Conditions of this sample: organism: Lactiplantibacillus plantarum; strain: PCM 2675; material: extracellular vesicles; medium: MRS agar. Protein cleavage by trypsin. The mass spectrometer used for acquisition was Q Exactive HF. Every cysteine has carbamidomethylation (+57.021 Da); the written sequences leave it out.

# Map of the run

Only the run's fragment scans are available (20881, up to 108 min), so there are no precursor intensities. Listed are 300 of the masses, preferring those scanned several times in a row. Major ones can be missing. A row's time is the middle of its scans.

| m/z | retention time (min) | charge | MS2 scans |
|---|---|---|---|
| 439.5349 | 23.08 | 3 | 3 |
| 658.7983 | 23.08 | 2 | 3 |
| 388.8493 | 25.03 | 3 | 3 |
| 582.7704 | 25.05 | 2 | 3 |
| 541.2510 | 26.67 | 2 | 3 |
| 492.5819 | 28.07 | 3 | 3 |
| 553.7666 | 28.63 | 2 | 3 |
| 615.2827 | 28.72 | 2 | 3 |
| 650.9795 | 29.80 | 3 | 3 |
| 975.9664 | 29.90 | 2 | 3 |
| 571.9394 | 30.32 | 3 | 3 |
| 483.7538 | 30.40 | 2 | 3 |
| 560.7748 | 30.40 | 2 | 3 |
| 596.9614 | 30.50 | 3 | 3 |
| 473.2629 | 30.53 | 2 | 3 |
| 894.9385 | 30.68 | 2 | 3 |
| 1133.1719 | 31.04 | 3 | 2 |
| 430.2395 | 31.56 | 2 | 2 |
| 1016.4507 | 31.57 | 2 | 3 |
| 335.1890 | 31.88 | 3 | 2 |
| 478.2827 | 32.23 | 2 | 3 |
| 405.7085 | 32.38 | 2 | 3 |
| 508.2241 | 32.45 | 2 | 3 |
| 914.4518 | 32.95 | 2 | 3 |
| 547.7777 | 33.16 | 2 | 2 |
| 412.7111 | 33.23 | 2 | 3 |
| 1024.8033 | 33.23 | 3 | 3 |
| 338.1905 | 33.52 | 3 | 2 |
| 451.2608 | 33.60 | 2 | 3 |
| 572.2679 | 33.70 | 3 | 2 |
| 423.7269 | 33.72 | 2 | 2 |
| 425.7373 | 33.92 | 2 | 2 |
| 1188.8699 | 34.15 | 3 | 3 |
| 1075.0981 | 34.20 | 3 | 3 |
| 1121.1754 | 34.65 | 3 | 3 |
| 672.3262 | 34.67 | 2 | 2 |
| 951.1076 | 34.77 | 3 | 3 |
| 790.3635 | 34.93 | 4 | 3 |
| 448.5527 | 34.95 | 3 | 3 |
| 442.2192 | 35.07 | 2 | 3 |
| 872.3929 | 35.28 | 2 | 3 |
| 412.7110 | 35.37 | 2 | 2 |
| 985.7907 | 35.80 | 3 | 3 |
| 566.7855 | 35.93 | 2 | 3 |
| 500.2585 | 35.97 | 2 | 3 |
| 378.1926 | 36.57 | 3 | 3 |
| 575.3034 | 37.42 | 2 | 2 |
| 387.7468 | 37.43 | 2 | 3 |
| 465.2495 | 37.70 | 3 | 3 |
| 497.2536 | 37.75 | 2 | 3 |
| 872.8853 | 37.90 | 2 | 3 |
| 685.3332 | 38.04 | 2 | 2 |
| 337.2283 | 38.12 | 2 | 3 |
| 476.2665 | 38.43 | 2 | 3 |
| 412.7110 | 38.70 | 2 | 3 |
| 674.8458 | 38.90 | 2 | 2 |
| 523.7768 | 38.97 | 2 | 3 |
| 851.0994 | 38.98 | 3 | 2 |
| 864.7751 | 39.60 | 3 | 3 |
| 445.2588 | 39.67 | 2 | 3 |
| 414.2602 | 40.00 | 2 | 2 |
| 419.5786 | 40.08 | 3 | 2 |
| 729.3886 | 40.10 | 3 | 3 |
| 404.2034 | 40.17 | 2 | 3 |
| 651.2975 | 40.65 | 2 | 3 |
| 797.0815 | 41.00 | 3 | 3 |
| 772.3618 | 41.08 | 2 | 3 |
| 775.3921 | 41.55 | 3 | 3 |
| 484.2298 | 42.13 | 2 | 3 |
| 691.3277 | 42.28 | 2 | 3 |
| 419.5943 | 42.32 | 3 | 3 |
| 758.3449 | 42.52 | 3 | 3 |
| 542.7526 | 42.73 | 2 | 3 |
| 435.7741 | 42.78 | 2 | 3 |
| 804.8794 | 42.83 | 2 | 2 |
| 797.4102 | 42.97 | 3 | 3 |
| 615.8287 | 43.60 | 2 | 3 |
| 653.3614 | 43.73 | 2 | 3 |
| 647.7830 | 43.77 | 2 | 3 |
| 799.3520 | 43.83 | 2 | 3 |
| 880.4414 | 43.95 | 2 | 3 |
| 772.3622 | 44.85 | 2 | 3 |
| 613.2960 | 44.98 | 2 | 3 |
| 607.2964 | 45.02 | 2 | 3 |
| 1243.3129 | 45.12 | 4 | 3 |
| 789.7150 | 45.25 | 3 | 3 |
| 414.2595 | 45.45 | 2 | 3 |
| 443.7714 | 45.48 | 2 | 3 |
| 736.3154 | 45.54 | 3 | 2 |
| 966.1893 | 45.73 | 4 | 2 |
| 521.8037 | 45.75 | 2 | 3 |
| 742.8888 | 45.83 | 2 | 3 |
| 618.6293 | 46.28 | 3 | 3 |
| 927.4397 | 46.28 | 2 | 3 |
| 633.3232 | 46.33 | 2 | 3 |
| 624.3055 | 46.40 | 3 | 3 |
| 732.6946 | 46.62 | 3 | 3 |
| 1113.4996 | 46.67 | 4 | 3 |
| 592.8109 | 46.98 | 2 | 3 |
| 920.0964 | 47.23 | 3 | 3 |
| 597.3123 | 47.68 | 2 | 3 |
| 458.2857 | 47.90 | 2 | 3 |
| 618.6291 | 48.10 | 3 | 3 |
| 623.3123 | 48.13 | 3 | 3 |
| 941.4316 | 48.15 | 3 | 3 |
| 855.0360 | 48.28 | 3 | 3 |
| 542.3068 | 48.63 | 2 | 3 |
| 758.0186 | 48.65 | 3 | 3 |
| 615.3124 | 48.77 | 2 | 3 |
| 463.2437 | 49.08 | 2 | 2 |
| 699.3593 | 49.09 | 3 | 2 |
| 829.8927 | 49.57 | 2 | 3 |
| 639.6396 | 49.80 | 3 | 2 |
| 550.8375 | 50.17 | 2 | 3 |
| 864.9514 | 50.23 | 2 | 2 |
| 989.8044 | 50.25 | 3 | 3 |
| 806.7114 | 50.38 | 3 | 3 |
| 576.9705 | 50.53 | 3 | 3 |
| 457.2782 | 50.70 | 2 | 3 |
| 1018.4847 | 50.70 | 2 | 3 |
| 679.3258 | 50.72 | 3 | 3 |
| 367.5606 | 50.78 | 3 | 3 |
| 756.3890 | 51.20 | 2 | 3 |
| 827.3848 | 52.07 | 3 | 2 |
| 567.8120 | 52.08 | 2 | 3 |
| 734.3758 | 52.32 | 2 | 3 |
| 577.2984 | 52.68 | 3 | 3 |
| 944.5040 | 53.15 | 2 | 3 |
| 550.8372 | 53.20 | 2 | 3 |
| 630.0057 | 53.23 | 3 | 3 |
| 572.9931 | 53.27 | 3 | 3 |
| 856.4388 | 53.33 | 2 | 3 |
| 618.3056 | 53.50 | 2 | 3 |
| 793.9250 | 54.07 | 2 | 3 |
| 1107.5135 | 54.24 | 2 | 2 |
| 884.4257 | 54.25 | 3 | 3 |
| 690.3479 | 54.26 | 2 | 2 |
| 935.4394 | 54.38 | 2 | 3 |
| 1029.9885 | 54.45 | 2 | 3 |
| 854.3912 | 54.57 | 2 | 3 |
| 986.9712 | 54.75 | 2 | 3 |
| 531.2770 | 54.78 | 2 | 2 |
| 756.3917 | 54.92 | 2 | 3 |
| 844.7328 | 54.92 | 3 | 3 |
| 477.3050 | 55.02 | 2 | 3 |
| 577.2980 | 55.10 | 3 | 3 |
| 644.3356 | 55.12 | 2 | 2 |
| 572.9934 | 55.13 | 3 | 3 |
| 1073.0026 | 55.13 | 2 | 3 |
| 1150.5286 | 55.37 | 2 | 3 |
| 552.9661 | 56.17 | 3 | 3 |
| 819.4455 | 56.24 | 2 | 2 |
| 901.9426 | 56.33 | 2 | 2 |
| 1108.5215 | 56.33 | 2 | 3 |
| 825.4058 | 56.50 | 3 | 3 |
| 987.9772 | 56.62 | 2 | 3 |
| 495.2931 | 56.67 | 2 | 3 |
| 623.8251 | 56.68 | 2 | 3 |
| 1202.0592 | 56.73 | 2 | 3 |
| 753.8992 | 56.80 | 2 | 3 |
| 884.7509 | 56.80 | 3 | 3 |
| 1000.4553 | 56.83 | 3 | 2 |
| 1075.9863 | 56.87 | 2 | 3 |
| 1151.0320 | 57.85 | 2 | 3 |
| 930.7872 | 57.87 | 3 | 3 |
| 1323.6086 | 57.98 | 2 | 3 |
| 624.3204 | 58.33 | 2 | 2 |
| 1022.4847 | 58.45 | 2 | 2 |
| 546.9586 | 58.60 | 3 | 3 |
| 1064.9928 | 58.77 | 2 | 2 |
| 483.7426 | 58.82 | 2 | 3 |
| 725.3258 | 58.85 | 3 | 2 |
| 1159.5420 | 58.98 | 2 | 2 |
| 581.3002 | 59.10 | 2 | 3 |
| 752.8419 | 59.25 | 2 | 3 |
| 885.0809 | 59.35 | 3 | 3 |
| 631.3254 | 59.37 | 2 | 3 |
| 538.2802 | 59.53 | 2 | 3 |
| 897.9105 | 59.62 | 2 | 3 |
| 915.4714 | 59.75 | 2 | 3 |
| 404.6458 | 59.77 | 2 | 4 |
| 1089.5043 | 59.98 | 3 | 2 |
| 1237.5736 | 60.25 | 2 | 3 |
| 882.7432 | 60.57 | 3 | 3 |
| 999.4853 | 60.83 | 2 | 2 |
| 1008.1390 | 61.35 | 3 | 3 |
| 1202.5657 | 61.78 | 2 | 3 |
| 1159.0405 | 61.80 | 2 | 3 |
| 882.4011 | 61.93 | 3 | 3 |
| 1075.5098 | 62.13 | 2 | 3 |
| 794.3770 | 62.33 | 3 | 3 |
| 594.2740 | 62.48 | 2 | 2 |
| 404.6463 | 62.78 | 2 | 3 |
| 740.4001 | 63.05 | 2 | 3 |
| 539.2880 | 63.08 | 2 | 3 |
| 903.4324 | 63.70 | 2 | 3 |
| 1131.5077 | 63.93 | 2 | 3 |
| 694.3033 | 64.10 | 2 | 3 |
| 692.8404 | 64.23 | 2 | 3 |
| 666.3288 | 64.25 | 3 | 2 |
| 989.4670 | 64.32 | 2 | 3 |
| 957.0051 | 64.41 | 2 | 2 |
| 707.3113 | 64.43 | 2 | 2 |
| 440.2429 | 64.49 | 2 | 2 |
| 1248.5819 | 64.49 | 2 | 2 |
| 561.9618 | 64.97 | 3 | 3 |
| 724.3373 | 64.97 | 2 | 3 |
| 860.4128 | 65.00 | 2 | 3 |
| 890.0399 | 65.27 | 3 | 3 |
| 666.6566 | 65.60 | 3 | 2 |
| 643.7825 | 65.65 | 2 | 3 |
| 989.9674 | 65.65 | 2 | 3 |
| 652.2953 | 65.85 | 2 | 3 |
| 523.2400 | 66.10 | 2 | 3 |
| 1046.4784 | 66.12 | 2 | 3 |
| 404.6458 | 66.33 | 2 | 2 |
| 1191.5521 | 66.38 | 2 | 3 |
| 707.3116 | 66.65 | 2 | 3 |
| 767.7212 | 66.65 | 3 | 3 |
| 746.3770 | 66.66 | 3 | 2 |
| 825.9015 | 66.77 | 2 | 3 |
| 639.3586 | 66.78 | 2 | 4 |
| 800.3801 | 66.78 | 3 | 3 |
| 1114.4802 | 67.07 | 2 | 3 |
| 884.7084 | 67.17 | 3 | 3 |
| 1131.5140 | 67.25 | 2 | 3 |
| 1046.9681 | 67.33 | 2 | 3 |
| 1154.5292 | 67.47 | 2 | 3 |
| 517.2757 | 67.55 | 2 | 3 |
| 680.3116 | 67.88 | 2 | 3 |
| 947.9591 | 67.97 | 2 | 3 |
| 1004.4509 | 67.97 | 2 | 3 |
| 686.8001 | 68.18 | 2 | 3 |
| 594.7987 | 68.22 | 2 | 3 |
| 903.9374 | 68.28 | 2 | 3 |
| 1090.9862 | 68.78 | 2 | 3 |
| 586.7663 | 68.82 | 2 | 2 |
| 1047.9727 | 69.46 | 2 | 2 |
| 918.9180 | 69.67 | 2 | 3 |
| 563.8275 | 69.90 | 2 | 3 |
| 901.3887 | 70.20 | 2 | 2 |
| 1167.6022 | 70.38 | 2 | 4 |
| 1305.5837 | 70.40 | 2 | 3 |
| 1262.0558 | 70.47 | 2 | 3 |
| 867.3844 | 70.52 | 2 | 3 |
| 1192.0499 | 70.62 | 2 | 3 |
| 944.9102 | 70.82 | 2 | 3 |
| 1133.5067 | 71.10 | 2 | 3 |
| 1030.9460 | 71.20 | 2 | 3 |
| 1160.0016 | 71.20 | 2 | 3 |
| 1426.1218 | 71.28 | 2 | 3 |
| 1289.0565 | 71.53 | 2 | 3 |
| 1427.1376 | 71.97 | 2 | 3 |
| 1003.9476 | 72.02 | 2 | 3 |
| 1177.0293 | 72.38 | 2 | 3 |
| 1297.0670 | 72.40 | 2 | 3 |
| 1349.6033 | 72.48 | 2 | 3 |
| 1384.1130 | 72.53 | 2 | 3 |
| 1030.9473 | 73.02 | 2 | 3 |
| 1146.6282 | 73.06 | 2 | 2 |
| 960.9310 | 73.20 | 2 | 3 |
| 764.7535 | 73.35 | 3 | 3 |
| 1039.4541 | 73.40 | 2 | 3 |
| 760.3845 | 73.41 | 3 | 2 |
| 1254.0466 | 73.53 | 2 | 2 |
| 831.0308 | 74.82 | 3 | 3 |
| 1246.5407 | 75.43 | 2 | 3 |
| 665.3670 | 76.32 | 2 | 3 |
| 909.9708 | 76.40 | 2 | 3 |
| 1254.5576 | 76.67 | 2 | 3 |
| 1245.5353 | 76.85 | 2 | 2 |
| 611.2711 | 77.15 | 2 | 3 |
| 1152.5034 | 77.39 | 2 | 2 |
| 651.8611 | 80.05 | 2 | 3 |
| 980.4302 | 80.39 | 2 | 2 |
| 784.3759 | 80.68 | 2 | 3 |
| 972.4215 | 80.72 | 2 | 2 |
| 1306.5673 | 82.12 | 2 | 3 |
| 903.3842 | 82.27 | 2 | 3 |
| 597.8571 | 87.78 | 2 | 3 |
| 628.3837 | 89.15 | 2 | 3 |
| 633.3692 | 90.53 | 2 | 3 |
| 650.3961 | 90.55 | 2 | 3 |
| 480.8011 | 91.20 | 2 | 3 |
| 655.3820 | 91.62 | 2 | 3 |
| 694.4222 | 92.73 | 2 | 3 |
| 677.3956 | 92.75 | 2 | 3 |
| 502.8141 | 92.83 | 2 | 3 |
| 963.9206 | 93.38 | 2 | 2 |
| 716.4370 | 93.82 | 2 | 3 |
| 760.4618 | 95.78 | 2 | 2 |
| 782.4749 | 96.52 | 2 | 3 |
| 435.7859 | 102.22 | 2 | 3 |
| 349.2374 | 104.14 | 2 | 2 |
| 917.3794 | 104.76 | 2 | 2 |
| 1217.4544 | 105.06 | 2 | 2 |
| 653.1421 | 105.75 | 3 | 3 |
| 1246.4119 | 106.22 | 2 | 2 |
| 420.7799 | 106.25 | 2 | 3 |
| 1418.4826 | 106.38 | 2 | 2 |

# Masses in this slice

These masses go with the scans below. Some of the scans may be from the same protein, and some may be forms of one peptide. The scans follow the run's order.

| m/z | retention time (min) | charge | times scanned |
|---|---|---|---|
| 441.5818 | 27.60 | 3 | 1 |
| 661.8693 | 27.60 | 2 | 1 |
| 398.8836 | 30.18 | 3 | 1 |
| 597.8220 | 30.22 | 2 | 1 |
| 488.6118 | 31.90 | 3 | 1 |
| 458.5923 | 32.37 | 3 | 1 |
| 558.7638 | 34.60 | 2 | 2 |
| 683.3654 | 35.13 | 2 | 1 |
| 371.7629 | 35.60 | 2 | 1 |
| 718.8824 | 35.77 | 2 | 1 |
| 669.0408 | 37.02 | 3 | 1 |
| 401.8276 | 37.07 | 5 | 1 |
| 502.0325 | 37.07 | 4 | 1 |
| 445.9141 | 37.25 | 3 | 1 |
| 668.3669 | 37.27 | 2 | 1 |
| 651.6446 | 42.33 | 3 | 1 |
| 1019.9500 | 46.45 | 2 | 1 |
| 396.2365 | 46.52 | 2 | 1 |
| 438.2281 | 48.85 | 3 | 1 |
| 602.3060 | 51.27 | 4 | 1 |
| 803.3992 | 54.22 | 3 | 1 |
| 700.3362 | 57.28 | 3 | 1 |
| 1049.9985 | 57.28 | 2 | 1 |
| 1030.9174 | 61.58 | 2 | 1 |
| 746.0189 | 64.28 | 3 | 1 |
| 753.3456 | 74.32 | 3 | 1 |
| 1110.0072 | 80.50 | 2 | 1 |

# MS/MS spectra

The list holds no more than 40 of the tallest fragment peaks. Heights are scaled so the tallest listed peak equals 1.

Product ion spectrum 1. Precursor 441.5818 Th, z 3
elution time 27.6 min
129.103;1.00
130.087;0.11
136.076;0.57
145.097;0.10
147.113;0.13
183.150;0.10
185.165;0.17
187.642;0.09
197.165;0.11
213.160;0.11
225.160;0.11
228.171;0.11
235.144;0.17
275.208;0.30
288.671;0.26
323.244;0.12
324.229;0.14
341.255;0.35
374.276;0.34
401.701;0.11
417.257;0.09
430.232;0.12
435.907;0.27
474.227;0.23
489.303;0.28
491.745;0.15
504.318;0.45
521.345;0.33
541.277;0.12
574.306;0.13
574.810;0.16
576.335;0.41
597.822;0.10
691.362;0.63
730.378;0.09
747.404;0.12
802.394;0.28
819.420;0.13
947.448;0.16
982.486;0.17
Fragment annotation: 147.11 is y1 +K | 275.21 is y2 +K | 374.28 is y3 +V | 187.64 is y3²⁺ | 489.30 is y4 +D | 576.34 is y5 +S | 288.67 is y5²⁺ | 691.36 is y6 +D | 819.42 is y7 +Q | 982.49 is y8 +Y | 491.75 is y8²⁺ | 541.28 is y9²⁺ +V | 597.82 is y10²⁺ +L | 341.26 is b3 +KLV | 504.32 is b4 +Y | 747.40 is b6 +QD | 129.10 is y1-H2O | 130.09 is y1-NH3 | 802.39 is y7-NH3 | 401.70 is y7-NH3²⁺ | 225.16 is b2-NH3 | 323.24 is b3-H2O | 324.23 is b3-NH3 | 730.38 is b6-NH3 | 435.91 is precursor-NH3³⁺ | 185.17 is internal LV-CO | 213.16 is internal LV | 228.17 is internal VK | 430.23 is internal SDVK | 136.08 is Imm-Y
Possible sequences:
1. KLVYQDSDVKK, probability 99%

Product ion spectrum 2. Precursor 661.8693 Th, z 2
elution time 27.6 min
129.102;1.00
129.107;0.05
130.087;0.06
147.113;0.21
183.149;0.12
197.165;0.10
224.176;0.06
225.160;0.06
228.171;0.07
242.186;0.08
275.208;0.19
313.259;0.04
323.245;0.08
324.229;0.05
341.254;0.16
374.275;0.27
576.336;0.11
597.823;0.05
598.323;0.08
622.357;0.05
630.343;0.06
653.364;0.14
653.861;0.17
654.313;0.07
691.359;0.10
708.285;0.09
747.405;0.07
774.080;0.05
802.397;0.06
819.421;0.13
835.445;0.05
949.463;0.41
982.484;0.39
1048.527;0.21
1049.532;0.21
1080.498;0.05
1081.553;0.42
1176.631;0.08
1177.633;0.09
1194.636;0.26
Same neutral mass as scan 1, at another charge and at about the same time. Shared peaks include scan 1's y1, y2, y3, y5, y6, y7, y8 and y10²⁺.
Fragment annotation: 147.11 is y1 +K | 275.21 is y2 +K | 374.28 is y3 +V | 576.34 is y5 +SD | 691.36 is y6 +D | 819.42 is y7 +Q | 982.48 is y8 +Y | 1081.55 is y9 +V | 1194.64 is y10 +L | 597.82 is y10²⁺ | 242.19 is b2 +KL | 341.25 is b3 +V | 747.41 is b6 +YQD | 949.46 is b8 +SD | 1048.53 is b9 +V | 1176.63 is b10 +K | 129.10 is y1-H2O | 130.09 is y1-NH3 | 802.40 is y7-NH3 | 224.18 is b2-H2O | 225.16 is b2-NH3 | 323.25 is b3-H2O | 324.23 is b3-NH3 | 313.26 is a3 | 228.17 is internal VK | 598.32 is y10²⁺ M+1 | 1049.53 is b9 M+1 | 1177.63 is b10 M+1
Possible sequences:
1. KLVYQDSDVKK, probability 99%

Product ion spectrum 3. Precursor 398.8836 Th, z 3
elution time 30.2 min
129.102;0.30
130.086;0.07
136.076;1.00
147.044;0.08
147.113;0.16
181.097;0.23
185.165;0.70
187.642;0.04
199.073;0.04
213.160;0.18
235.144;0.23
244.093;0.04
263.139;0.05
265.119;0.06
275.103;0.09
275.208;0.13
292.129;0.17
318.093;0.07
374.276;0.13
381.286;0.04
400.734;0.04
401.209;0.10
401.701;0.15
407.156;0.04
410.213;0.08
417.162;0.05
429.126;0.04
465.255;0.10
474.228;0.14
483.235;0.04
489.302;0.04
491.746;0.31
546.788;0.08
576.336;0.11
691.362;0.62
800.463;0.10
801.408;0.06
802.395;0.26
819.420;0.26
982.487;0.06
Compared with scan 1, the neutral mass is about 128.09 Da lighter. The peaks in common include that scan's y3, y3²⁺, y4, y5, y6, y7, y8 and y8²⁺. Shifted by that mass: scan 1's b3 to 213.16 (b2 here).
Fragment annotation: 147.11 is y1 +K | 275.21 is y2 +K | 374.28 is y3 +V | 187.64 is y3²⁺ | 489.30 is y4 +D | 576.34 is y5 +S | 691.36 is y6 +D | 819.42 is y7 +Q | 410.21 is y7²⁺ | 982.49 is y8 +Y | 491.75 is y8²⁺ | 213.16 is b2 +LV | 129.10 is y1-H2O | 130.09 is y1-NH3 | 801.41 is y7-H2O | 802.40 is y7-NH3 | 401.21 is y7-H2O²⁺ | 401.70 is y7-NH3²⁺ | 483.24 is y8-NH3²⁺ | 185.17 is a2 | 235.14 is internal VY-CO | 244.09 is internal QD | 263.14 is internal VY | 292.13 is internal YQ | 318.09 is internal DSD | 407.16 is internal YQD | 417.16 is internal DSDV | 136.08 is Imm-Y
Possible sequences:
1. LVYQDSDVKK, probability 99%

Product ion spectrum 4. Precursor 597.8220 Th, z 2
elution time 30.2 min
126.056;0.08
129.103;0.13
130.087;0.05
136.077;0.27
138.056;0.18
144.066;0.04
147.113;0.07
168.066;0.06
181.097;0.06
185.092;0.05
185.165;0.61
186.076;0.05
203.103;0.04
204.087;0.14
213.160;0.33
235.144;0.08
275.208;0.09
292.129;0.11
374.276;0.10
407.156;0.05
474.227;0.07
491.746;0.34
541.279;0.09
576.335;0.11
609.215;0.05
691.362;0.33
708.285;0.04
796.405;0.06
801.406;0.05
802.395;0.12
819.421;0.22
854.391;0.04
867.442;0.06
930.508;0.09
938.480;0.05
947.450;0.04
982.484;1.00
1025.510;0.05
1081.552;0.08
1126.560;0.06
Same neutral mass as scan 3, at another charge and at about the same time. Shared peaks include that scan's y1, y2, y3, y5, y6, y7, y8 and y8²⁺.
Fragment annotation: 147.11 is y1 +K | 275.21 is y2 +K | 374.28 is y3 +V | 576.34 is y5 +SD | 691.36 is y6 +D | 819.42 is y7 +Q | 982.48 is y8 +Y | 491.75 is y8²⁺ | 1081.55 is y9 +V | 541.28 is y9²⁺ | 213.16 is b2 +LV | 129.10 is y1-H2O | 130.09 is y1-NH3 | 801.41 is y7-H2O | 802.40 is y7-NH3 | 185.17 is a2 | 292.13 is internal YQ | 407.16 is internal YQD | 136.08 is Imm-Y
Possible sequences:
1. LVYQDSDVKK, probability 99%

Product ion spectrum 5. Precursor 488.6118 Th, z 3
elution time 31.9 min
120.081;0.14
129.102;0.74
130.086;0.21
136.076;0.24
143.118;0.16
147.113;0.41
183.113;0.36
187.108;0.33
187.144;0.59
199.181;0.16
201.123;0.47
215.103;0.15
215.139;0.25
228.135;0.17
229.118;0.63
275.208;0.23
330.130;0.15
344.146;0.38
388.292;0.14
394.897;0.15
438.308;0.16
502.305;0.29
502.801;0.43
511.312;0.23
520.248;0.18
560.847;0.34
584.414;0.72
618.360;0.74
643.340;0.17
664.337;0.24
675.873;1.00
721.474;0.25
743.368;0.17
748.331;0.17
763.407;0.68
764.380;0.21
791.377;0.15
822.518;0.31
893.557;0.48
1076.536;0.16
Fragment annotation: 147.11 is y1 +K | 275.21 is y2 +K | 388.29 is y3 +I | 584.41 is y5 +PV | 721.47 is y6 +H | 822.52 is y7 +T | 893.56 is y8 +A | 511.31 is y9²⁺ +Q | 560.85 is y10²⁺ +V | 618.36 is y11²⁺ +D | 675.87 is y12²⁺ +D | 229.12 is b2 +LD | 344.15 is b3 +D | 1076.54 is b10 | 129.10 is y1-H2O | 130.09 is y1-NH3 | 502.31 is y9-H2O²⁺ | 502.80 is y9-NH3²⁺ | 201.12 is a2 | 187.11 is internal DV-CO | 215.10 is internal DV | 228.14 is internal VQ | 330.13 is internal DDV | 438.31 is internal PVIK
Possible sequences:
1. LDDVQATHPVIKK, probability 99%

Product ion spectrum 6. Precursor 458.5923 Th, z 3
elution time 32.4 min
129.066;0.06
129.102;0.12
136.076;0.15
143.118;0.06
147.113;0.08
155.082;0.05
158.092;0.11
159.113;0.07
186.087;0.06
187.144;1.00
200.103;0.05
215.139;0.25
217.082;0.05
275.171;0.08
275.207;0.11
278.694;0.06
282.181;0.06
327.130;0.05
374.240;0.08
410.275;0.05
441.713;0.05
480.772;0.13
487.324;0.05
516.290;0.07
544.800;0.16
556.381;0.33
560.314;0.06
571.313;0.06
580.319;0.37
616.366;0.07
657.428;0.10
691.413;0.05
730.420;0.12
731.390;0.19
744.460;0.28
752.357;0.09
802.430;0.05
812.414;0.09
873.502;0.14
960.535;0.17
Fragment annotation: 147.11 is y1 +K | 275.21 is y2 +K | 556.38 is y5 +PAI | 278.69 is y5²⁺ | 657.43 is y6 +T | 744.46 is y7 +S | 873.50 is y8 +E | 960.54 is y9 +S | 480.77 is y9²⁺ | 516.29 is y10²⁺ +A | 544.80 is y11²⁺ +G | 580.32 is y12²⁺ +A | 215.14 is b2 +TL | 129.10 is y1-H2O | 571.31 is y12-H2O²⁺ | 187.14 is a2 | 129.07 is internal AG | 200.10 is internal AGA | 217.08 is internal SE | 282.18 is internal PAI | 410.28 is internal PAIK
Possible sequences:
1. TLAGASESTPAIKK, probability 99%

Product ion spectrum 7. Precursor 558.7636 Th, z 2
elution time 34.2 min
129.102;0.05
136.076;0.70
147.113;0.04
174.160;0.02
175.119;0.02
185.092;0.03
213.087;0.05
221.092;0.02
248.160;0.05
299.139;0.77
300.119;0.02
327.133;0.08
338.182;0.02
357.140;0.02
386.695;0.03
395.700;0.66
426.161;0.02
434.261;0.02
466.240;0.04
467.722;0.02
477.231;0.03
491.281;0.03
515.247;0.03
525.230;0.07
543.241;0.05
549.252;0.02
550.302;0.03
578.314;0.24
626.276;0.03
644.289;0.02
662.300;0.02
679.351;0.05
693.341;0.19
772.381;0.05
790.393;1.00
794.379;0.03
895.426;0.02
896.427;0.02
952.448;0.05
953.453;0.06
Fragment annotation: 147.11 is y1 +K | 248.16 is y2 +T | 434.26 is y4 +SV | 491.28 is y5 +G | 578.31 is y6 +S | 693.34 is y7 +D | 790.39 is y8 +P | 395.70 is y8²⁺ | 953.45 is y9 +Y | 477.23 is y9²⁺ | 327.13 is b2 +YY | 129.10 is y1-H2O | 772.38 is y8-H2O | 386.70 is y8-H2O²⁺ | 299.14 is a2 | 185.09 is internal PD-CO | 213.09 is internal PD | 300.12 is internal PDS | 357.14 is internal PDSG | 543.24 is internal PDSGSV | 136.08 is Imm-Y
Possible sequences:
1. YYPDSGSVTK, probability 99%

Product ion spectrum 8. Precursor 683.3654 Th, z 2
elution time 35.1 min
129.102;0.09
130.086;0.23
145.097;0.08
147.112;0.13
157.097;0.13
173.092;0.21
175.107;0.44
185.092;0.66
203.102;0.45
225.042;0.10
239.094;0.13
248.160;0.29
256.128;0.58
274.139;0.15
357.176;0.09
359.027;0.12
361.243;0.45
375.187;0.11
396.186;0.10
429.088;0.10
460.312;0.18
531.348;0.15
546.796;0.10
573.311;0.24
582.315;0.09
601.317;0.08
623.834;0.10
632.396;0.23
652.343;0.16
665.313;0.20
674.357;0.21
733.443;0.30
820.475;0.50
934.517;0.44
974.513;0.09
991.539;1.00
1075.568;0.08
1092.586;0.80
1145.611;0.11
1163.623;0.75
Fragment annotation: 147.11 is y1 +K | 248.16 is y2 +T | 361.24 is y3 +L | 460.31 is y4 +V | 531.35 is y5 +A | 632.40 is y6 +T | 733.44 is y7 +T | 820.48 is y8 +S | 934.52 is y9 +N | 991.54 is y10 +G | 1092.59 is y11 +T | 546.80 is y11²⁺ | 1163.62 is y12 +A | 582.32 is y12²⁺ | 203.10 is b2 +TT | 274.14 is b3 +A | 375.19 is b4 +T | 129.10 is y1-H2O | 130.09 is y1-NH3 | 974.51 is y10-NH3 | 1075.57 is y11-NH3 | 1145.61 is y12-H2O | 573.31 is y12-H2O²⁺ | 623.83 is y13-H2O²⁺ | 185.09 is b2-H2O | 256.13 is b3-H2O | 357.18 is b4-H2O | 175.11 is a2 | 674.36 is precursor-H2O²⁺ | 145.10 is internal TA-CO | 173.09 is internal TA
Possible sequences:
1. TTATGNSTTAVLTK, probability 99%

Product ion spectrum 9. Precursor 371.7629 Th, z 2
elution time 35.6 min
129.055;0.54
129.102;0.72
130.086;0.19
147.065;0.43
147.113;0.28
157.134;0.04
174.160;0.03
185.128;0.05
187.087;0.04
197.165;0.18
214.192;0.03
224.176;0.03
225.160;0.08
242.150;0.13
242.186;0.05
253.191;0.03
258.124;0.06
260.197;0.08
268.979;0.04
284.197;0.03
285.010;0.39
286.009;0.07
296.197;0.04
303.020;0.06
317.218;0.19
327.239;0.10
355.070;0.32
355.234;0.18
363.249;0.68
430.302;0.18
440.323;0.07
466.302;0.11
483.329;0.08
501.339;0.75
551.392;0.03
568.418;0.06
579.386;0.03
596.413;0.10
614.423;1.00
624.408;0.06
Fragment annotation: 147.11 is y1 +K | 260.20 is y2 +L | 317.22 is y3 +G | 430.30 is y4 +L | 501.34 is y5 +A | 614.42 is y6 +L | 242.19 is b2 +KL | 483.33 is b5 +ALG | 596.41 is b6 +L | 129.10 is y1-H2O | 130.09 is y1-NH3 | 224.18 is b2-H2O | 225.16 is b2-NH3 | 296.20 is b3-NH3 | 466.30 is b5-NH3 | 579.39 is b6-NH3 | 214.19 is a2 | 568.42 is a6 | 363.25 is precursor-NH3²⁺ | 157.13 is internal LA-CO | 185.13 is internal LA | 242.15 is internal ALG | 284.20 is internal LGL | 355.23 is internal LALG
Possible sequences:
1. KLALGLK, probability 99%

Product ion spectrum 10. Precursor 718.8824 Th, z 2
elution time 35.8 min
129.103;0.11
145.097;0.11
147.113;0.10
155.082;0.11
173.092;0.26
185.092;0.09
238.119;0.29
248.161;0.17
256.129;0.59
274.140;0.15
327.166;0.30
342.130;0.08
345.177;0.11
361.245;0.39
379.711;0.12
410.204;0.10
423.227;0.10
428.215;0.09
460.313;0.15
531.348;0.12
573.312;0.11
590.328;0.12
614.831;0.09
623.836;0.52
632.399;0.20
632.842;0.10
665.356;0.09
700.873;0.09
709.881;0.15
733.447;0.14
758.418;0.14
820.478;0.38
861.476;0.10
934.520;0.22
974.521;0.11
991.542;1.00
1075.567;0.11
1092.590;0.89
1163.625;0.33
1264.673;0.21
Relative to scan 8, the neutral mass is about 71.03 Da heavier. Shared peaks include scan 8's y5, y6, y7, y8, y9, y10, y11 and y12. Moved by the same mass: that scan's b2 to 274.14 (b3 here), b3 to 345.18 (b4 here).
Fragment annotation: 147.11 is y1 +K | 248.16 is y2 +T | 361.25 is y3 +L | 460.31 is y4 +V | 531.35 is y5 +A | 632.40 is y6 +T | 733.45 is y7 +T | 820.48 is y8 +S | 934.52 is y9 +N | 991.54 is y10 +G | 1092.59 is y11 +T | 1163.63 is y12 +A | 1264.67 is y13 +T | 632.84 is y13²⁺ | 173.09 is b2 +AT | 274.14 is b3 +T | 345.18 is b4 +A | 129.10 is y1-H2O | 974.52 is y10-NH3 | 1075.57 is y11-NH3 | 573.31 is y12-H2O²⁺ | 623.84 is y13-H2O²⁺ | 155.08 is b2-H2O | 256.13 is b3-H2O | 327.17 is b4-H2O | 428.22 is b5-H2O | 145.10 is a2 | 709.88 is precursor-H2O²⁺
Possible sequences:
1. ATTATGNSTTAVLTK, probability 99%

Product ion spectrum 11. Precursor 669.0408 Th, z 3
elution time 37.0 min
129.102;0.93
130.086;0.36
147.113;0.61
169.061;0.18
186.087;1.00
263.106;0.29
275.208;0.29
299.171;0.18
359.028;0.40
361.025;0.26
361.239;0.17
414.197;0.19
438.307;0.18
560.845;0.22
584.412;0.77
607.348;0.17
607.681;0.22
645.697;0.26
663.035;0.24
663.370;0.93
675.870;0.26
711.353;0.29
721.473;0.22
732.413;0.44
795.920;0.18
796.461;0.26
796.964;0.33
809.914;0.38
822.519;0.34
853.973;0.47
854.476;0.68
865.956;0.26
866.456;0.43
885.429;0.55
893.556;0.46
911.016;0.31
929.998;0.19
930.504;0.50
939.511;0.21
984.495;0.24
Compared with scan 5, this peptide measures about 541.29 Da heavier. The peaks in common include that scan's y1, y2, y5, y6, y7, y8, y10²⁺ and y12²⁺. Moved by the same mass: scan 5's b3 to 885.43 (b8 here).
Fragment annotation: 147.11 is y1 +K | 275.21 is y2 +K | 584.41 is y5 +PVI | 721.47 is y6 +H | 361.24 is y6²⁺ | 822.52 is y7 +T | 893.56 is y8 +A | 560.85 is y10²⁺ +VQ | 675.87 is y12²⁺ +DD | 732.41 is y13²⁺ +L | 796.46 is y14²⁺ +K | 853.97 is y15²⁺ +D | 607.35 is y16³⁺ +I | 186.09 is b2 +AN | 299.17 is b3 +I | 414.20 is b4 +D | 885.43 is b8 | 984.50 is b9 +V | 711.35 is b13²⁺ | 865.96 is b16²⁺ +PVI | 930.00 is b17²⁺ +K | 129.10 is y1-H2O | 130.09 is y1-NH3 | 169.06 is b2-NH3 | 663.04 is precursor-H2O³⁺ | 663.37 is precursor-NH3³⁺ | 438.31 is internal PVIK | 607.68 is y16³⁺ M+1 | 796.96 is y14²⁺ M+1 | 854.48 is y15²⁺ M+1 | 866.46 is b16²⁺ M+1
Possible sequences:
1. ANIDKLDDVQATHPVIKK, probability 99%

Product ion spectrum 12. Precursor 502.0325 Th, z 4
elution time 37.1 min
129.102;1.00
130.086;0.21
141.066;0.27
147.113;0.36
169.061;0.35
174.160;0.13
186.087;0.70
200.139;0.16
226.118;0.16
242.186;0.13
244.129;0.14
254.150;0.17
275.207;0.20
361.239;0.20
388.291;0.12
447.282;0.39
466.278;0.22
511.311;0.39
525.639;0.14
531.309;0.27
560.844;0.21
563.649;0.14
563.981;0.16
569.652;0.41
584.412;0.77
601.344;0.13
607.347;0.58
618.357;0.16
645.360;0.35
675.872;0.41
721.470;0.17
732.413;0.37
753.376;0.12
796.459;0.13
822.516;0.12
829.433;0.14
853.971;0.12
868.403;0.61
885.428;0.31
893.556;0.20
The same neutral mass as scan 11, in a different charge state and at about the same time. Recurring here: scan 11's y7, y8, y10²⁺, y12²⁺, y13²⁺, y14²⁺, y15²⁺ and y16³⁺.
Fragment annotation: 147.11 is y1 +K | 275.21 is y2 +K | 388.29 is y3 +I | 584.41 is y5 +PV | 721.47 is y6 +H | 361.24 is y6²⁺ | 822.52 is y7 +T | 893.56 is y8 +A | 447.28 is y8²⁺ | 511.31 is y9²⁺ +Q | 560.84 is y10²⁺ +V | 618.36 is y11²⁺ +D | 675.87 is y12²⁺ +D | 732.41 is y13²⁺ +L | 796.46 is y14²⁺ +K | 531.31 is y14³⁺ | 853.97 is y15²⁺ +D | 569.65 is y15³⁺ | 607.35 is y16³⁺ +I | 645.36 is y17³⁺ +N | 186.09 is b2 +AN | 885.43 is b8 | 129.10 is y1-H2O | 130.09 is y1-NH3 | 169.06 is b2-NH3 | 753.38 is b7-NH3 | 868.40 is b8-NH3 | 242.19 is internal KL | 244.13 is internal DK
Possible sequences:
1. ANIDKLDDVQATHPVIKK, probability 99%

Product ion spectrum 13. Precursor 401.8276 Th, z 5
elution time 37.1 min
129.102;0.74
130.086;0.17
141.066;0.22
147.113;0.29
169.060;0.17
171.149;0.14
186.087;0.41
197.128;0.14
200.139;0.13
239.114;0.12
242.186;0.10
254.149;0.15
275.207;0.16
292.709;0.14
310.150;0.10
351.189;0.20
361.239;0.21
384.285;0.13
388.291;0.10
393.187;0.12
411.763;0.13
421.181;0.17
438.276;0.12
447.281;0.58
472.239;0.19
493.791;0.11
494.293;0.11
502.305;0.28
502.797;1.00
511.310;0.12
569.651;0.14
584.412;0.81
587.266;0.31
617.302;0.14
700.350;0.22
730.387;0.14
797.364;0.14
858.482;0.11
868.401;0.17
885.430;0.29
The same neutral mass as scan 12, at another charge and at about the same time. The peaks in common include that scan's y1, y2, y3, y5, y6²⁺, y8²⁺, y9²⁺ and y15³⁺.
Fragment annotation: 147.11 is y1 +K | 275.21 is y2 +K | 388.29 is y3 +I | 584.41 is y5 +PV | 292.71 is y5²⁺ | 361.24 is y6²⁺ +H | 411.76 is y7²⁺ +T | 447.28 is y8²⁺ +A | 511.31 is y9²⁺ +Q | 569.65 is y15³⁺ | 186.09 is b2 +AN | 885.43 is b8 | 129.10 is y1-H2O | 130.09 is y1-NH3 | 438.28 is y8-H2O²⁺ | 502.31 is y9-H2O²⁺ | 502.80 is y9-NH3²⁺ | 169.06 is b2-NH3 | 868.40 is b8-NH3 | 197.13 is internal PV | 239.11 is internal TH | 242.19 is internal KL | 310.15 is internal ATH | 472.24 is internal DKLD
Possible sequences:
1. ANIDKLDDVQATHPVIKK, probability 99%

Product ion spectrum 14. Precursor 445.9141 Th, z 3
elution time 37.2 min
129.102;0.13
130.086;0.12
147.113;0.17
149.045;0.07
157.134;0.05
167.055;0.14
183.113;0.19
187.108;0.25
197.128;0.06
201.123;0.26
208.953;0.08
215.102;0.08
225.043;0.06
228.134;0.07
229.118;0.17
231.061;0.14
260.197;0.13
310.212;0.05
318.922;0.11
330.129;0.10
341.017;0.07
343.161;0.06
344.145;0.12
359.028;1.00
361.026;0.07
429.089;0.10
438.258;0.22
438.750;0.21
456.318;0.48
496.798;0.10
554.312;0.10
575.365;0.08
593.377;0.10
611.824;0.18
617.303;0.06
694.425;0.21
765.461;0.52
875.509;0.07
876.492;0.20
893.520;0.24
Compared with scan 5, the neutral mass is about 128.09 Da lighter. The peaks in common include that scan's b2, b3 and y1. Moved by the same mass: that scan's y3 to 260.20 (y2 here), y5 to 456.32 (y4 here), y6 to 593.38 (y5 here), y7 to 694.43 (y6 here), y8 to 765.46 (y7 here).
Fragment annotation: 147.11 is y1 +K | 260.20 is y2 +I | 456.32 is y4 +PV | 593.38 is y5 +H | 694.43 is y6 +T | 765.46 is y7 +A | 893.52 is y8 +Q | 496.80 is y9²⁺ +V | 554.31 is y10²⁺ +D | 611.82 is y11²⁺ +D | 229.12 is b2 +LD | 344.15 is b3 +D | 129.10 is y1-H2O | 130.09 is y1-NH3 | 875.51 is y8-H2O | 876.49 is y8-NH3 | 438.26 is y8-H2O²⁺ | 438.75 is y8-NH3²⁺ | 201.12 is a2 | 187.11 is internal DV-CO | 197.13 is internal PV | 215.10 is internal DV | 228.13 is internal VQ | 231.06 is internal DD | 310.21 is internal PVI | 330.13 is internal DDV | 343.16 is internal DVQ
Possible sequences:
1. LDDVQATHPVIK, probability 99%

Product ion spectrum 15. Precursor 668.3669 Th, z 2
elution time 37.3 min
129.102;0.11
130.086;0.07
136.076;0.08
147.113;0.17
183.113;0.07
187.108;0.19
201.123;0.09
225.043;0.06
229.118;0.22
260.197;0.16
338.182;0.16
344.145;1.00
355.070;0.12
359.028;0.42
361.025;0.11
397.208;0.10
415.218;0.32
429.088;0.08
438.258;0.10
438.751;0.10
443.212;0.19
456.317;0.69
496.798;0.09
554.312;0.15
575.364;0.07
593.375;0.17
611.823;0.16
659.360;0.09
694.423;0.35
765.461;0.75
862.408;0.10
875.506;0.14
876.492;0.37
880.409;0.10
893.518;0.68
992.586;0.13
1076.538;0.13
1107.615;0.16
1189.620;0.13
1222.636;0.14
Same neutral mass as scan 14, at another charge and at about the same time. Recurring here: scan 14's y4, y5, y6, y7, y8, y9²⁺, y10²⁺ and y11²⁺.
Fragment annotation: 147.11 is y1 +K | 260.20 is y2 +I | 456.32 is y4 +PV | 593.38 is y5 +H | 694.42 is y6 +T | 765.46 is y7 +A | 893.52 is y8 +Q | 992.59 is y9 +V | 496.80 is y9²⁺ | 1107.62 is y10 +D | 554.31 is y10²⁺ | 1222.64 is y11 +D | 611.82 is y11²⁺ | 229.12 is b2 +LD | 344.15 is b3 +D | 443.21 is b4 +V | 880.41 is b8 | 1076.54 is b10 +PV | 1189.62 is b11 +I | 129.10 is y1-H2O | 130.09 is y1-NH3 | 875.51 is y8-H2O | 876.49 is y8-NH3 | 438.26 is y8-H2O²⁺ | 438.75 is y8-NH3²⁺ | 862.41 is b8-H2O | 201.12 is a2 | 415.22 is a4 | 659.36 is precursor-H2O²⁺
Possible sequences:
1. LDDVQATHPVIK, probability 99%

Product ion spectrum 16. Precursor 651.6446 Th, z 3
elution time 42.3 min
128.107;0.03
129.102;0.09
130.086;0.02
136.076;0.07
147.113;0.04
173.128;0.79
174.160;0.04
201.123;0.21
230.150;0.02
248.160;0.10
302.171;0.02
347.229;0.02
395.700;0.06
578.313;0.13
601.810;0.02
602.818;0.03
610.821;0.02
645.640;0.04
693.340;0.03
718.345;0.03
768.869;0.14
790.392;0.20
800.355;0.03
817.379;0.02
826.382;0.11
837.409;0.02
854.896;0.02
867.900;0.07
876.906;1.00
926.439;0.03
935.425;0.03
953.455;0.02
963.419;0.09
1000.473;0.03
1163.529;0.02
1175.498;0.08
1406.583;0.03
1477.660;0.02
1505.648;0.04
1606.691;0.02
Compared with scan 7, this peptide measures about 836.40 Da heavier. The peaks in common include that scan's y1, y2, y6, y7, y8, y8²⁺ and y9. Moved by the same mass: that scan's b2 to 1163.53 (b9 here).
Fragment annotation: 147.11 is y1 +K | 248.16 is y2 +T | 347.23 is y3 +V | 578.31 is y6 +SGS | 693.34 is y7 +D | 790.39 is y8 +P | 395.70 is y8²⁺ | 953.46 is y9 +Y | 718.35 is y12²⁺ +YRY | 768.87 is y13²⁺ +T | 826.38 is y14²⁺ +D | 876.91 is y15²⁺ +T | 926.44 is y16²⁺ +V | 201.12 is b2 +TV | 302.17 is b3 +T | 837.41 is b7 | 1000.47 is b8 +Y | 1163.53 is b9 +Y | 1606.69 is b14 | 129.10 is y1-H2O | 130.09 is y1-NH3 | 230.15 is y2-H2O | 817.38 is y14-H2O²⁺ | 867.90 is y15-H2O²⁺ | 173.13 is a2 | 645.64 is precursor-H2O³⁺ | 136.08 is Imm-Y
Possible sequences:
1. TVTDTYRYYPDSGSVTK, probability 99%

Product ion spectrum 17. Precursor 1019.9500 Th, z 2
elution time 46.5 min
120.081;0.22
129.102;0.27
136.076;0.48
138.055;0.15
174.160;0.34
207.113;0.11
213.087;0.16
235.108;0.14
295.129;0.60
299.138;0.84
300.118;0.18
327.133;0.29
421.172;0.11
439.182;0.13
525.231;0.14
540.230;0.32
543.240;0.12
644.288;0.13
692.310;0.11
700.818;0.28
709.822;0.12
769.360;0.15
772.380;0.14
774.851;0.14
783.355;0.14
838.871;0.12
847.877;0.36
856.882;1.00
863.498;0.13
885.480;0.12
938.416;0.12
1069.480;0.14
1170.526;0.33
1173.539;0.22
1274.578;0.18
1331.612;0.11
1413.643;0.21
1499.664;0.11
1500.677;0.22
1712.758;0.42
Against scan 7, this peptide measures about 922.37 Da heavier. Recurring here: scan 7's b2. Moved by the same mass: that scan's y1 to 1069.48 (y10 here), y2 to 1170.53 (y11 here), y5 to 1413.64 (y14 here), y6 to 1500.68 (y15 here), y8 to 1712.76 (y17 here).
Fragment annotation: 295.13 is y2 +FE | 439.18 is y4 +GS | 540.23 is y5 +T | 1069.48 is y10 | 1170.53 is y11 +T | 1413.64 is y14 +GSV | 1500.68 is y15 +S | 1712.76 is y17 +PD | 856.88 is y17²⁺ | 938.42 is y18²⁺ +Y | 327.13 is b2 +YY | 1499.66 is b14 | 421.17 is y4-H2O | 847.88 is y17-H2O²⁺ | 299.14 is a2 | 207.11 is internal SF-CO | 213.09 is internal PD | 235.11 is internal SF | 300.12 is internal PDS | 543.24 is internal PDSGSV | 120.08 is Imm-F | 136.08 is Imm-Y
Possible sequences:
1. YYPDSGSVTKENSATGSFE, probability 99%

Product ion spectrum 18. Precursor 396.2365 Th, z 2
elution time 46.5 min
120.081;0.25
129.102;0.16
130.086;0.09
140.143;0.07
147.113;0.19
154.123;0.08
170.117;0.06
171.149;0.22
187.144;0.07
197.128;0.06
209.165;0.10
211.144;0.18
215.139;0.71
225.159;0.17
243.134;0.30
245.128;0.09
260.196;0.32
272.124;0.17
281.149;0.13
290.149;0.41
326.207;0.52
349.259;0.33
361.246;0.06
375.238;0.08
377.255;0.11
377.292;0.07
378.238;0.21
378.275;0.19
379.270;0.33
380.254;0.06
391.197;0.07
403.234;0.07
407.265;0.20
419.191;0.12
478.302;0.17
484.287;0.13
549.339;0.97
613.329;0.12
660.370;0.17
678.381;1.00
Fragment annotation: 147.11 is y1 +K | 260.20 is y2 +L | 407.27 is y3 +F | 478.30 is y4 +A | 549.34 is y5 +A | 678.38 is y6 +E | 243.13 is b2 +IE | 129.10 is y1-H2O | 130.09 is y1-NH3 | 660.37 is y6-H2O | 215.14 is a2 | 272.12 is internal EAA | 290.15 is internal AAF | 403.23 is internal AAFL | 419.19 is internal EAAF | 120.08 is Imm-F
Possible sequences:
1. IEAAFLK, probability 99%

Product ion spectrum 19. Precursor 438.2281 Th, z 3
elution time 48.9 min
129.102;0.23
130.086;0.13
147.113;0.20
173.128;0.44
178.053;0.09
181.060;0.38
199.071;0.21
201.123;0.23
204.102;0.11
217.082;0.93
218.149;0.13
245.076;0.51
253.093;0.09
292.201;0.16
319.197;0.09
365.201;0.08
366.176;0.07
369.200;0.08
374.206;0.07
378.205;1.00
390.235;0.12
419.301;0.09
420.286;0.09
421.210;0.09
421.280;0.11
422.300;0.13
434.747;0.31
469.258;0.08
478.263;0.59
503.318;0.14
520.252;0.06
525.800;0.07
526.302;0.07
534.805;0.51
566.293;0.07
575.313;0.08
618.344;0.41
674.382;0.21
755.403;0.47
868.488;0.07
Fragment annotation: 147.11 is y1 +K | 218.15 is y2 +A | 319.20 is y3 +T | 390.24 is y4 +A | 503.32 is y5 +L | 618.34 is y6 +D | 755.40 is y7 +H | 378.21 is y7²⁺ | 868.49 is y8 +I | 434.75 is y8²⁺ | 478.26 is y9²⁺ +S | 534.81 is y10²⁺ +L | 245.08 is b2 +DE | 129.10 is y1-H2O | 130.09 is y1-NH3 | 201.12 is y2-NH3 | 369.20 is y7-H2O²⁺ | 469.26 is y9-H2O²⁺ | 525.80 is y10-H2O²⁺ | 217.08 is a2 | 253.09 is internal HD | 366.18 is internal IHD | 526.30 is y10-H2O²⁺ M+1
Possible sequences:
1. DELSIHDLATAK, probability 99%

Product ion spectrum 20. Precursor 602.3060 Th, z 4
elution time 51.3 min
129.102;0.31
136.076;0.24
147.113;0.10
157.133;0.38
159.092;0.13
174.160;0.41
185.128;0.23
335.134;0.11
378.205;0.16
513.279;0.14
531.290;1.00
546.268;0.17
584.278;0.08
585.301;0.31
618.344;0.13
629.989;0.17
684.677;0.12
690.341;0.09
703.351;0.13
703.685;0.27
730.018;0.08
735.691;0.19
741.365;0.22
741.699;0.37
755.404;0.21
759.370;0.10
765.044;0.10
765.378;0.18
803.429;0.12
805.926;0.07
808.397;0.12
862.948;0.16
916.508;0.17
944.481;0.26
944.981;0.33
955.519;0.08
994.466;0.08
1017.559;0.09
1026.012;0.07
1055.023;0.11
Relative to scan 19, the neutral mass is about 1093.53 Da heavier. Shared peaks include scan 19's y1, y6, y7 and y7²⁺.
Fragment annotation: 147.11 is y1 +K | 618.34 is y6 | 755.40 is y7 +H | 378.21 is y7²⁺ | 955.52 is y9 +SI | 805.93 is y15²⁺ | 862.95 is y16²⁺ +N | 944.48 is y17²⁺ +Y | 629.99 is y17³⁺ | 1026.01 is y18²⁺ +Y | 703.35 is y19³⁺ +G | 741.37 is y20³⁺ +N | 765.04 is y21³⁺ +A | 185.13 is b2 +LA | 129.10 is y1-H2O | 157.13 is a2 | 335.13 is internal NGY | 136.08 is Imm-Y | 703.69 is y19³⁺ M+1 | 741.70 is y20³⁺ M+1 | 765.38 is y21³⁺ M+1 | 944.98 is y17²⁺ M+1
Possible sequences:
1. LANGYYNAARDELSIHDLATAK, probability 99%

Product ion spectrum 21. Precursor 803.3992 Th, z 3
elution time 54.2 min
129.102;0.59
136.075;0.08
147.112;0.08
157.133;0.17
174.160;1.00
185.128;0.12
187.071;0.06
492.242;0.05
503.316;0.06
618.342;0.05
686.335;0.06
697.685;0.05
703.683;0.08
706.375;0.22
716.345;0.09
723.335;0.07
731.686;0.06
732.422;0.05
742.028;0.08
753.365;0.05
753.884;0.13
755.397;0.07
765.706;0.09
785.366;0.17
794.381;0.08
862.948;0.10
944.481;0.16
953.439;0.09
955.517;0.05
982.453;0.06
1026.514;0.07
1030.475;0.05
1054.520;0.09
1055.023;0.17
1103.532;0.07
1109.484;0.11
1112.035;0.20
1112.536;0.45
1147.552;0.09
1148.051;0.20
Fragment annotation: 147.11 is y1 +K | 503.32 is y5 | 618.34 is y6 +D | 755.40 is y7 +H | 955.52 is y9 +SI | 862.95 is y16²⁺ | 944.48 is y17²⁺ +Y | 1054.52 is y19²⁺ +GY | 1112.04 is y20²⁺ +N[Deamidated] | 1147.55 is y21²⁺ +A | 185.13 is b2 +LA | 129.10 is y1-H2O | 157.13 is a2 | 136.08 is Imm-Y | 1055.02 is y19²⁺ M+1 | 1112.54 is y20²⁺ M+1 | 1148.05 is y21²⁺ M+1
Possible sequences:
1. LAN[Deamidated]GYYNAARDELSIHDLATAK with an M+1 precursor, probability 90%

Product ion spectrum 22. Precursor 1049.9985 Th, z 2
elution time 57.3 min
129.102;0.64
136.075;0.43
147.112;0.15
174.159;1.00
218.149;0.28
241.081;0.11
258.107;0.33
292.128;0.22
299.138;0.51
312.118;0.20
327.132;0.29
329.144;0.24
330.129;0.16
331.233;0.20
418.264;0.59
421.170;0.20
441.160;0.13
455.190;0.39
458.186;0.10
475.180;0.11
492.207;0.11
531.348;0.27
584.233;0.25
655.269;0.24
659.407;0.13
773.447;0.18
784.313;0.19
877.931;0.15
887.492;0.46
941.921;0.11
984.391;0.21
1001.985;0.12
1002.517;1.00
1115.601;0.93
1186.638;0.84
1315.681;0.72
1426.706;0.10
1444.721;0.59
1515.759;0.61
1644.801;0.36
Fragment annotation: 147.11 is y1 +K | 218.15 is y2 +A | 331.23 is y3 +L | 418.26 is y4 +S | 531.35 is y5 +L | 659.41 is y6 +Q | 773.45 is y7 +N | 887.49 is y8 +N | 1002.52 is y9 +D | 1115.60 is y10 +L | 1186.64 is y11 +A | 1315.68 is y12 +E | 1444.72 is y13 +E | 1515.76 is y14 +A | 1644.80 is y15 +E | 327.13 is b2 +YY | 455.19 is b3 +Q | 584.23 is b4 +E | 655.27 is b5 +A | 784.31 is b6 +E | 984.39 is b8 +EA | 129.10 is y1-H2O | 1426.71 is y13-H2O | 877.93 is y16-H2O²⁺ | 299.14 is a2 | 258.11 is internal QE | 292.13 is internal YQ | 312.12 is internal EAE-H2O | 329.14 is internal QEA | 330.13 is internal EAE | 421.17 is internal YQE | 458.19 is internal QEAE | 492.21 is internal YQEA | 136.08 is Imm-Y
Possible sequences:
1. YYQEAEEALDNNQLSLAK, probability 99%

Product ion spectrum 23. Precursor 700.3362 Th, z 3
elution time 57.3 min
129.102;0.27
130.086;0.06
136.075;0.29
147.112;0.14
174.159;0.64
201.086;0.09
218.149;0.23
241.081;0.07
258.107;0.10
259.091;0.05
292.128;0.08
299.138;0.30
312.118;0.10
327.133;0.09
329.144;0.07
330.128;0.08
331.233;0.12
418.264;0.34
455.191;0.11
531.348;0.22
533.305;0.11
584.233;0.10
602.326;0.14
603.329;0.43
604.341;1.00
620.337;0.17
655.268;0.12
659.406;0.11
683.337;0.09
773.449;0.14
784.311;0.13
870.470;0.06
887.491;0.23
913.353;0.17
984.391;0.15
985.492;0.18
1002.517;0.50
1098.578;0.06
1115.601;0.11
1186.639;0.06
Same neutral mass as scan 22, at another charge and at about the same time. The peaks in common include that scan's y4, y5, y6, y7, y8, y9, y10 and y11.
Fragment annotation: 147.11 is y1 +K | 218.15 is y2 +A | 331.23 is y3 +L | 418.26 is y4 +S | 531.35 is y5 +L | 659.41 is y6 +Q | 773.45 is y7 +N | 887.49 is y8 +N | 1002.52 is y9 +D | 1115.60 is y10 +L | 1186.64 is y11 +A | 327.13 is b2 +YY | 455.19 is b3 +Q | 584.23 is b4 +E | 655.27 is b5 +A | 784.31 is b6 +E | 913.35 is b7 +E | 984.39 is b8 +A | 129.10 is y1-H2O | 130.09 is y1-NH3 | 870.47 is y8-NH3 | 985.49 is y9-NH3 | 1098.58 is y10-NH3 | 299.14 is a2 | 201.09 is internal EA | 241.08 is internal EE-H2O | 258.11 is internal QE | 259.09 is internal EE | 292.13 is internal YQ | 312.12 is internal EAE-H2O | 329.14 is internal QEA | 330.13 is internal EAE | 136.08 is Imm-Y
Possible sequences:
1. YYQEAEEALDNNQLSLAK, probability 99%

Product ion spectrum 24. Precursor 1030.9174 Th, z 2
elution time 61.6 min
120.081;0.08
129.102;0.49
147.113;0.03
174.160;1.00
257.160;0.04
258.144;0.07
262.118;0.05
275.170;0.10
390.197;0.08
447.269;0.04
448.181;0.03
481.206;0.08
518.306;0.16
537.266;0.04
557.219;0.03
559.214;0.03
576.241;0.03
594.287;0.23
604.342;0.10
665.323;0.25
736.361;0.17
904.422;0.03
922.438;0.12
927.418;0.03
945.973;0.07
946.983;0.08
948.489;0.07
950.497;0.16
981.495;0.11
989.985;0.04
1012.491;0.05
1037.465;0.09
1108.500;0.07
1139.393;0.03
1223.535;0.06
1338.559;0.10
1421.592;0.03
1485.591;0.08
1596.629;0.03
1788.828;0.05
Fragment annotation: 147.11 is y1 +K | 275.17 is y2 +Q | 390.20 is y3 +D | 537.27 is y4 +F | 594.29 is y5 +G | 665.32 is y6 +A | 736.36 is y7 +A | 922.44 is y8 +W | 1037.47 is y9 +D | 1108.50 is y10 +A | 1223.54 is y11 +D | 1338.56 is y12 +D | 1485.59 is y13 +M[Oxidation] | 448.18 is b4 | 576.24 is b5 +Q | 1139.39 is b10 | 129.10 is y1-H2O | 257.16 is y2-H2O | 258.14 is y2-NH3 | 904.42 is y8-H2O | 1421.59 is y13-CH4SO | 1596.63 is y14-NH3 | 559.21 is b5-NH3 | 120.08 is Imm-F
Possible sequences:
1. ADFNQM[Oxidation]DDADWAAGFDQK, probability 99%

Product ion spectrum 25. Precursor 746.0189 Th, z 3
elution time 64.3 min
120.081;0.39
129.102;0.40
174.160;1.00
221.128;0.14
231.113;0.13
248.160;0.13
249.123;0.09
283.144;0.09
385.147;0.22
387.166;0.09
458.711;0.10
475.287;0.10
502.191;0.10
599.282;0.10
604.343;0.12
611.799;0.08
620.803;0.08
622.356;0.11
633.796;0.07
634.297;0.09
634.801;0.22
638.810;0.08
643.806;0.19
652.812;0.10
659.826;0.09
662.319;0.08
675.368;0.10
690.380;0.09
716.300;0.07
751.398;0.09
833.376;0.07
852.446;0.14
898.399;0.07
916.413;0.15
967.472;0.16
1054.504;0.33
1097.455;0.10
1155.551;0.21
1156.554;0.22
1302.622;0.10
Fragment annotation: 248.16 is y2 +TK | 475.29 is y4 +NI | 622.36 is y5 +F | 751.40 is y6 +E | 852.45 is y7 +T | 967.47 is y8 +D | 1054.50 is y9 +S | 1155.55 is y10 +T | 1302.62 is y11 +F | 833.38 is b8 | 129.10 is y1-H2O | 604.34 is y5-H2O | 387.17 is b3-NH3 | 502.19 is b4-NH3 | 716.30 is b7-H2O | 916.41 is b9-H2O | 120.08 is Imm-F | 1156.55 is y10 M+1
Possible sequences:
1. QFQDASGVTFTSDTEFNITK, probability 99%

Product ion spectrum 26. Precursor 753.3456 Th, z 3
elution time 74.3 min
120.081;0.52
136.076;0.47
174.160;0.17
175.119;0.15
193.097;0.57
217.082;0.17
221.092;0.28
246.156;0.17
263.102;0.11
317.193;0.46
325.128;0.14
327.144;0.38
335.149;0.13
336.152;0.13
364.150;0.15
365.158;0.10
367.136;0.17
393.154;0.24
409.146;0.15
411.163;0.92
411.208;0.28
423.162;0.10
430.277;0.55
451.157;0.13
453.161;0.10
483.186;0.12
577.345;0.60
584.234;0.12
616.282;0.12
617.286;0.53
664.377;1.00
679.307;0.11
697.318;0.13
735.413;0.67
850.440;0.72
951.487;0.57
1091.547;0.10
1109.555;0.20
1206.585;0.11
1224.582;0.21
Fragment annotation: 175.12 is y1 +R | 246.16 is y2 +A | 317.19 is y3 +A | 430.28 is y4 +I | 577.35 is y5 +F | 664.38 is y6 +S | 735.41 is y7 +A | 850.44 is y8 +D | 951.49 is y9 +T | 1109.56 is y11 +GT | 1224.58 is y12 +D | 221.09 is b2 +GY | 483.19 is b4 +FD | 584.23 is b5 +T | 697.32 is b6 +L | 1091.55 is y11-H2O | 679.31 is b6-H2O | 193.10 is a2 | 217.08 is internal DT | 263.10 is internal FD | 364.15 is internal FDT | 453.16 is internal SSYD | 120.08 is Imm-F | 136.08 is Imm-Y
Possible sequences:
1. GYFDTLSSYDGTTDASFIAAR, probability 99%

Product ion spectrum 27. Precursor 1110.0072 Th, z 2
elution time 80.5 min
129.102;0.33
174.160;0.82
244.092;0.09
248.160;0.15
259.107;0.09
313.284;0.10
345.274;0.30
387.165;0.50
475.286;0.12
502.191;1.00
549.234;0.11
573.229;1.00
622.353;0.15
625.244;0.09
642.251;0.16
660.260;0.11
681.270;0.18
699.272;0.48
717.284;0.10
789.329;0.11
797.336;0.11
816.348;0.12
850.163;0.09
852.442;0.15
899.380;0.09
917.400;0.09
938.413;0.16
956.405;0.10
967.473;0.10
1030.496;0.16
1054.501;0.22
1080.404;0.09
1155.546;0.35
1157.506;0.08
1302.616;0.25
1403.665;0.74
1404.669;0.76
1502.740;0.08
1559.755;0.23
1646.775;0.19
Against scan 25, this peptide measures about 17.04 Da lighter. The peaks in common include that scan's y2, y4, y5, y7, y8, y9, y10 and y11. Moved by the same mass: that scan's b8 to 816.35.
Fragment annotation: 248.16 is y2 +TK | 475.29 is y4 +NI | 622.35 is y5 +F | 852.44 is y7 +TE | 967.47 is y8 +D | 1054.50 is y9 +S | 1155.55 is y10 +T | 1302.62 is y11 +F | 1403.67 is y12 +T | 1502.74 is y13 +V | 1559.76 is y14 +G | 1646.78 is y15 +S | 259.11 is b2 +[Gln->pyro-Glu]-QF | 387.17 is b3 +Q | 502.19 is b4 +D | 573.23 is b5 +A | 660.26 is b6 +S | 717.28 is b7 +G | 816.35 is b8 +V | 917.40 is b9 +T | 129.10 is y1-H2O | 642.25 is b6-H2O | 699.27 is b7-H2O | 899.38 is b9-H2O | 244.09 is internal QD | 1404.67 is y12 M+1
Possible sequences:
1. [Gln->pyro-Glu]-QFQDASGVTFTSDTEFNITK, probability 99%

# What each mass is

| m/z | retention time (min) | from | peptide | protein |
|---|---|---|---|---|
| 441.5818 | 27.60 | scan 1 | KLVYQDSDVKK | Uncharacterized protein (A0A0G9FBB9) |
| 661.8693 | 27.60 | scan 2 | KLVYQDSDVKK | Uncharacterized protein (A0A0G9FBB9) |
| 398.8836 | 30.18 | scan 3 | LVYQDSDVKK | Uncharacterized protein (A0A0G9FBB9) |
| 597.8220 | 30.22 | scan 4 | LVYQDSDVKK | Uncharacterized protein (A0A0G9FBB9) |
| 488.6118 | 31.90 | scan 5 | LDDVQATHPVIKK | chd9 |
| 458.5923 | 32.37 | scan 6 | TLAGASESTPAIKK | chd9 |
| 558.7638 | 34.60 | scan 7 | YYPDSGSVTK | chd9 |
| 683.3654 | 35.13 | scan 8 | TTATGNSTTAVLTK | chd9 |
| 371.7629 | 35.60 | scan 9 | KLALGLK | chd9 |
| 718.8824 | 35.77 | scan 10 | ATTATGNSTTAVLTK | chd9 |
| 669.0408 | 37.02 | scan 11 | ANIDKLDDVQATHPVIKK | chd9 |
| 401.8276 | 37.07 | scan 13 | ANIDKLDDVQATHPVIKK | chd9 |
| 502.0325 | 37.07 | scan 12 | ANIDKLDDVQATHPVIKK | chd9 |
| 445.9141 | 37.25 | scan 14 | LDDVQATHPVIK | chd9 |
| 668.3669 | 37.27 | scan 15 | LDDVQATHPVIK | chd9 |
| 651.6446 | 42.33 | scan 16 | TVTDTYRYYPDSGSVTK | chd9 |
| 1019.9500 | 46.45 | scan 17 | YYPDSGSVTKENSATGSFE | chd9 |
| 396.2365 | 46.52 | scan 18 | IEAAFLK | Uncharacterized protein (A0A0G9FBB9) |
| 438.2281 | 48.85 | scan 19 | DELSIHDLATAK | chd9 |
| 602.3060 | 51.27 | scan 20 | LANGYYNAARDELSIHDLATAK | chd9 |
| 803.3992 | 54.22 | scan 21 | LAN[Deamidated]GYYNAARDELSIHDLATAK with an M+1 precursor | chd9 |
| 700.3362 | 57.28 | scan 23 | YYQEAEEALDNNQLSLAK | chd9 |
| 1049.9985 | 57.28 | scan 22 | YYQEAEEALDNNQLSLAK | chd9 |
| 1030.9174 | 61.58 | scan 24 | ADFNQM[Oxidation]DDADWAAGFDQK | Uncharacterized protein (A0A0G9FBB9) |
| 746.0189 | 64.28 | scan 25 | QFQDASGVTFTSDTEFNITK | chd9 |
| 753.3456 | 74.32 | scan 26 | GYFDTLSSYDGTTDASFIAAR | chd9 |
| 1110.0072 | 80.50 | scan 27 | [Gln->pyro-Glu]-QFQDASGVTFTSDTEFNITK | chd9 |

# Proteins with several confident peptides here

- Scans 1, 2, 3, 4, 18 and 24: 4 peptides of Uncharacterized protein (JH395_04125, A0A0G9FBB9, Lactiplantibacillus plantarum). These scans cover residues 16-26 and 40-64 of its 113 residues.
- Scans 5, 6, 7, 8, 9, 10, 11, 12, 13, 14, 15, 16, 17, 19, 20, 21, 22, 23, 25, 26 and 27: 15 peptides of DNA helicase (chd9, A0A165BUG4, Lactiplantibacillus plantarum). These scans cover residues 37-51, 67-125, 137-176, 260-279 and 303-328 of its 328 residues.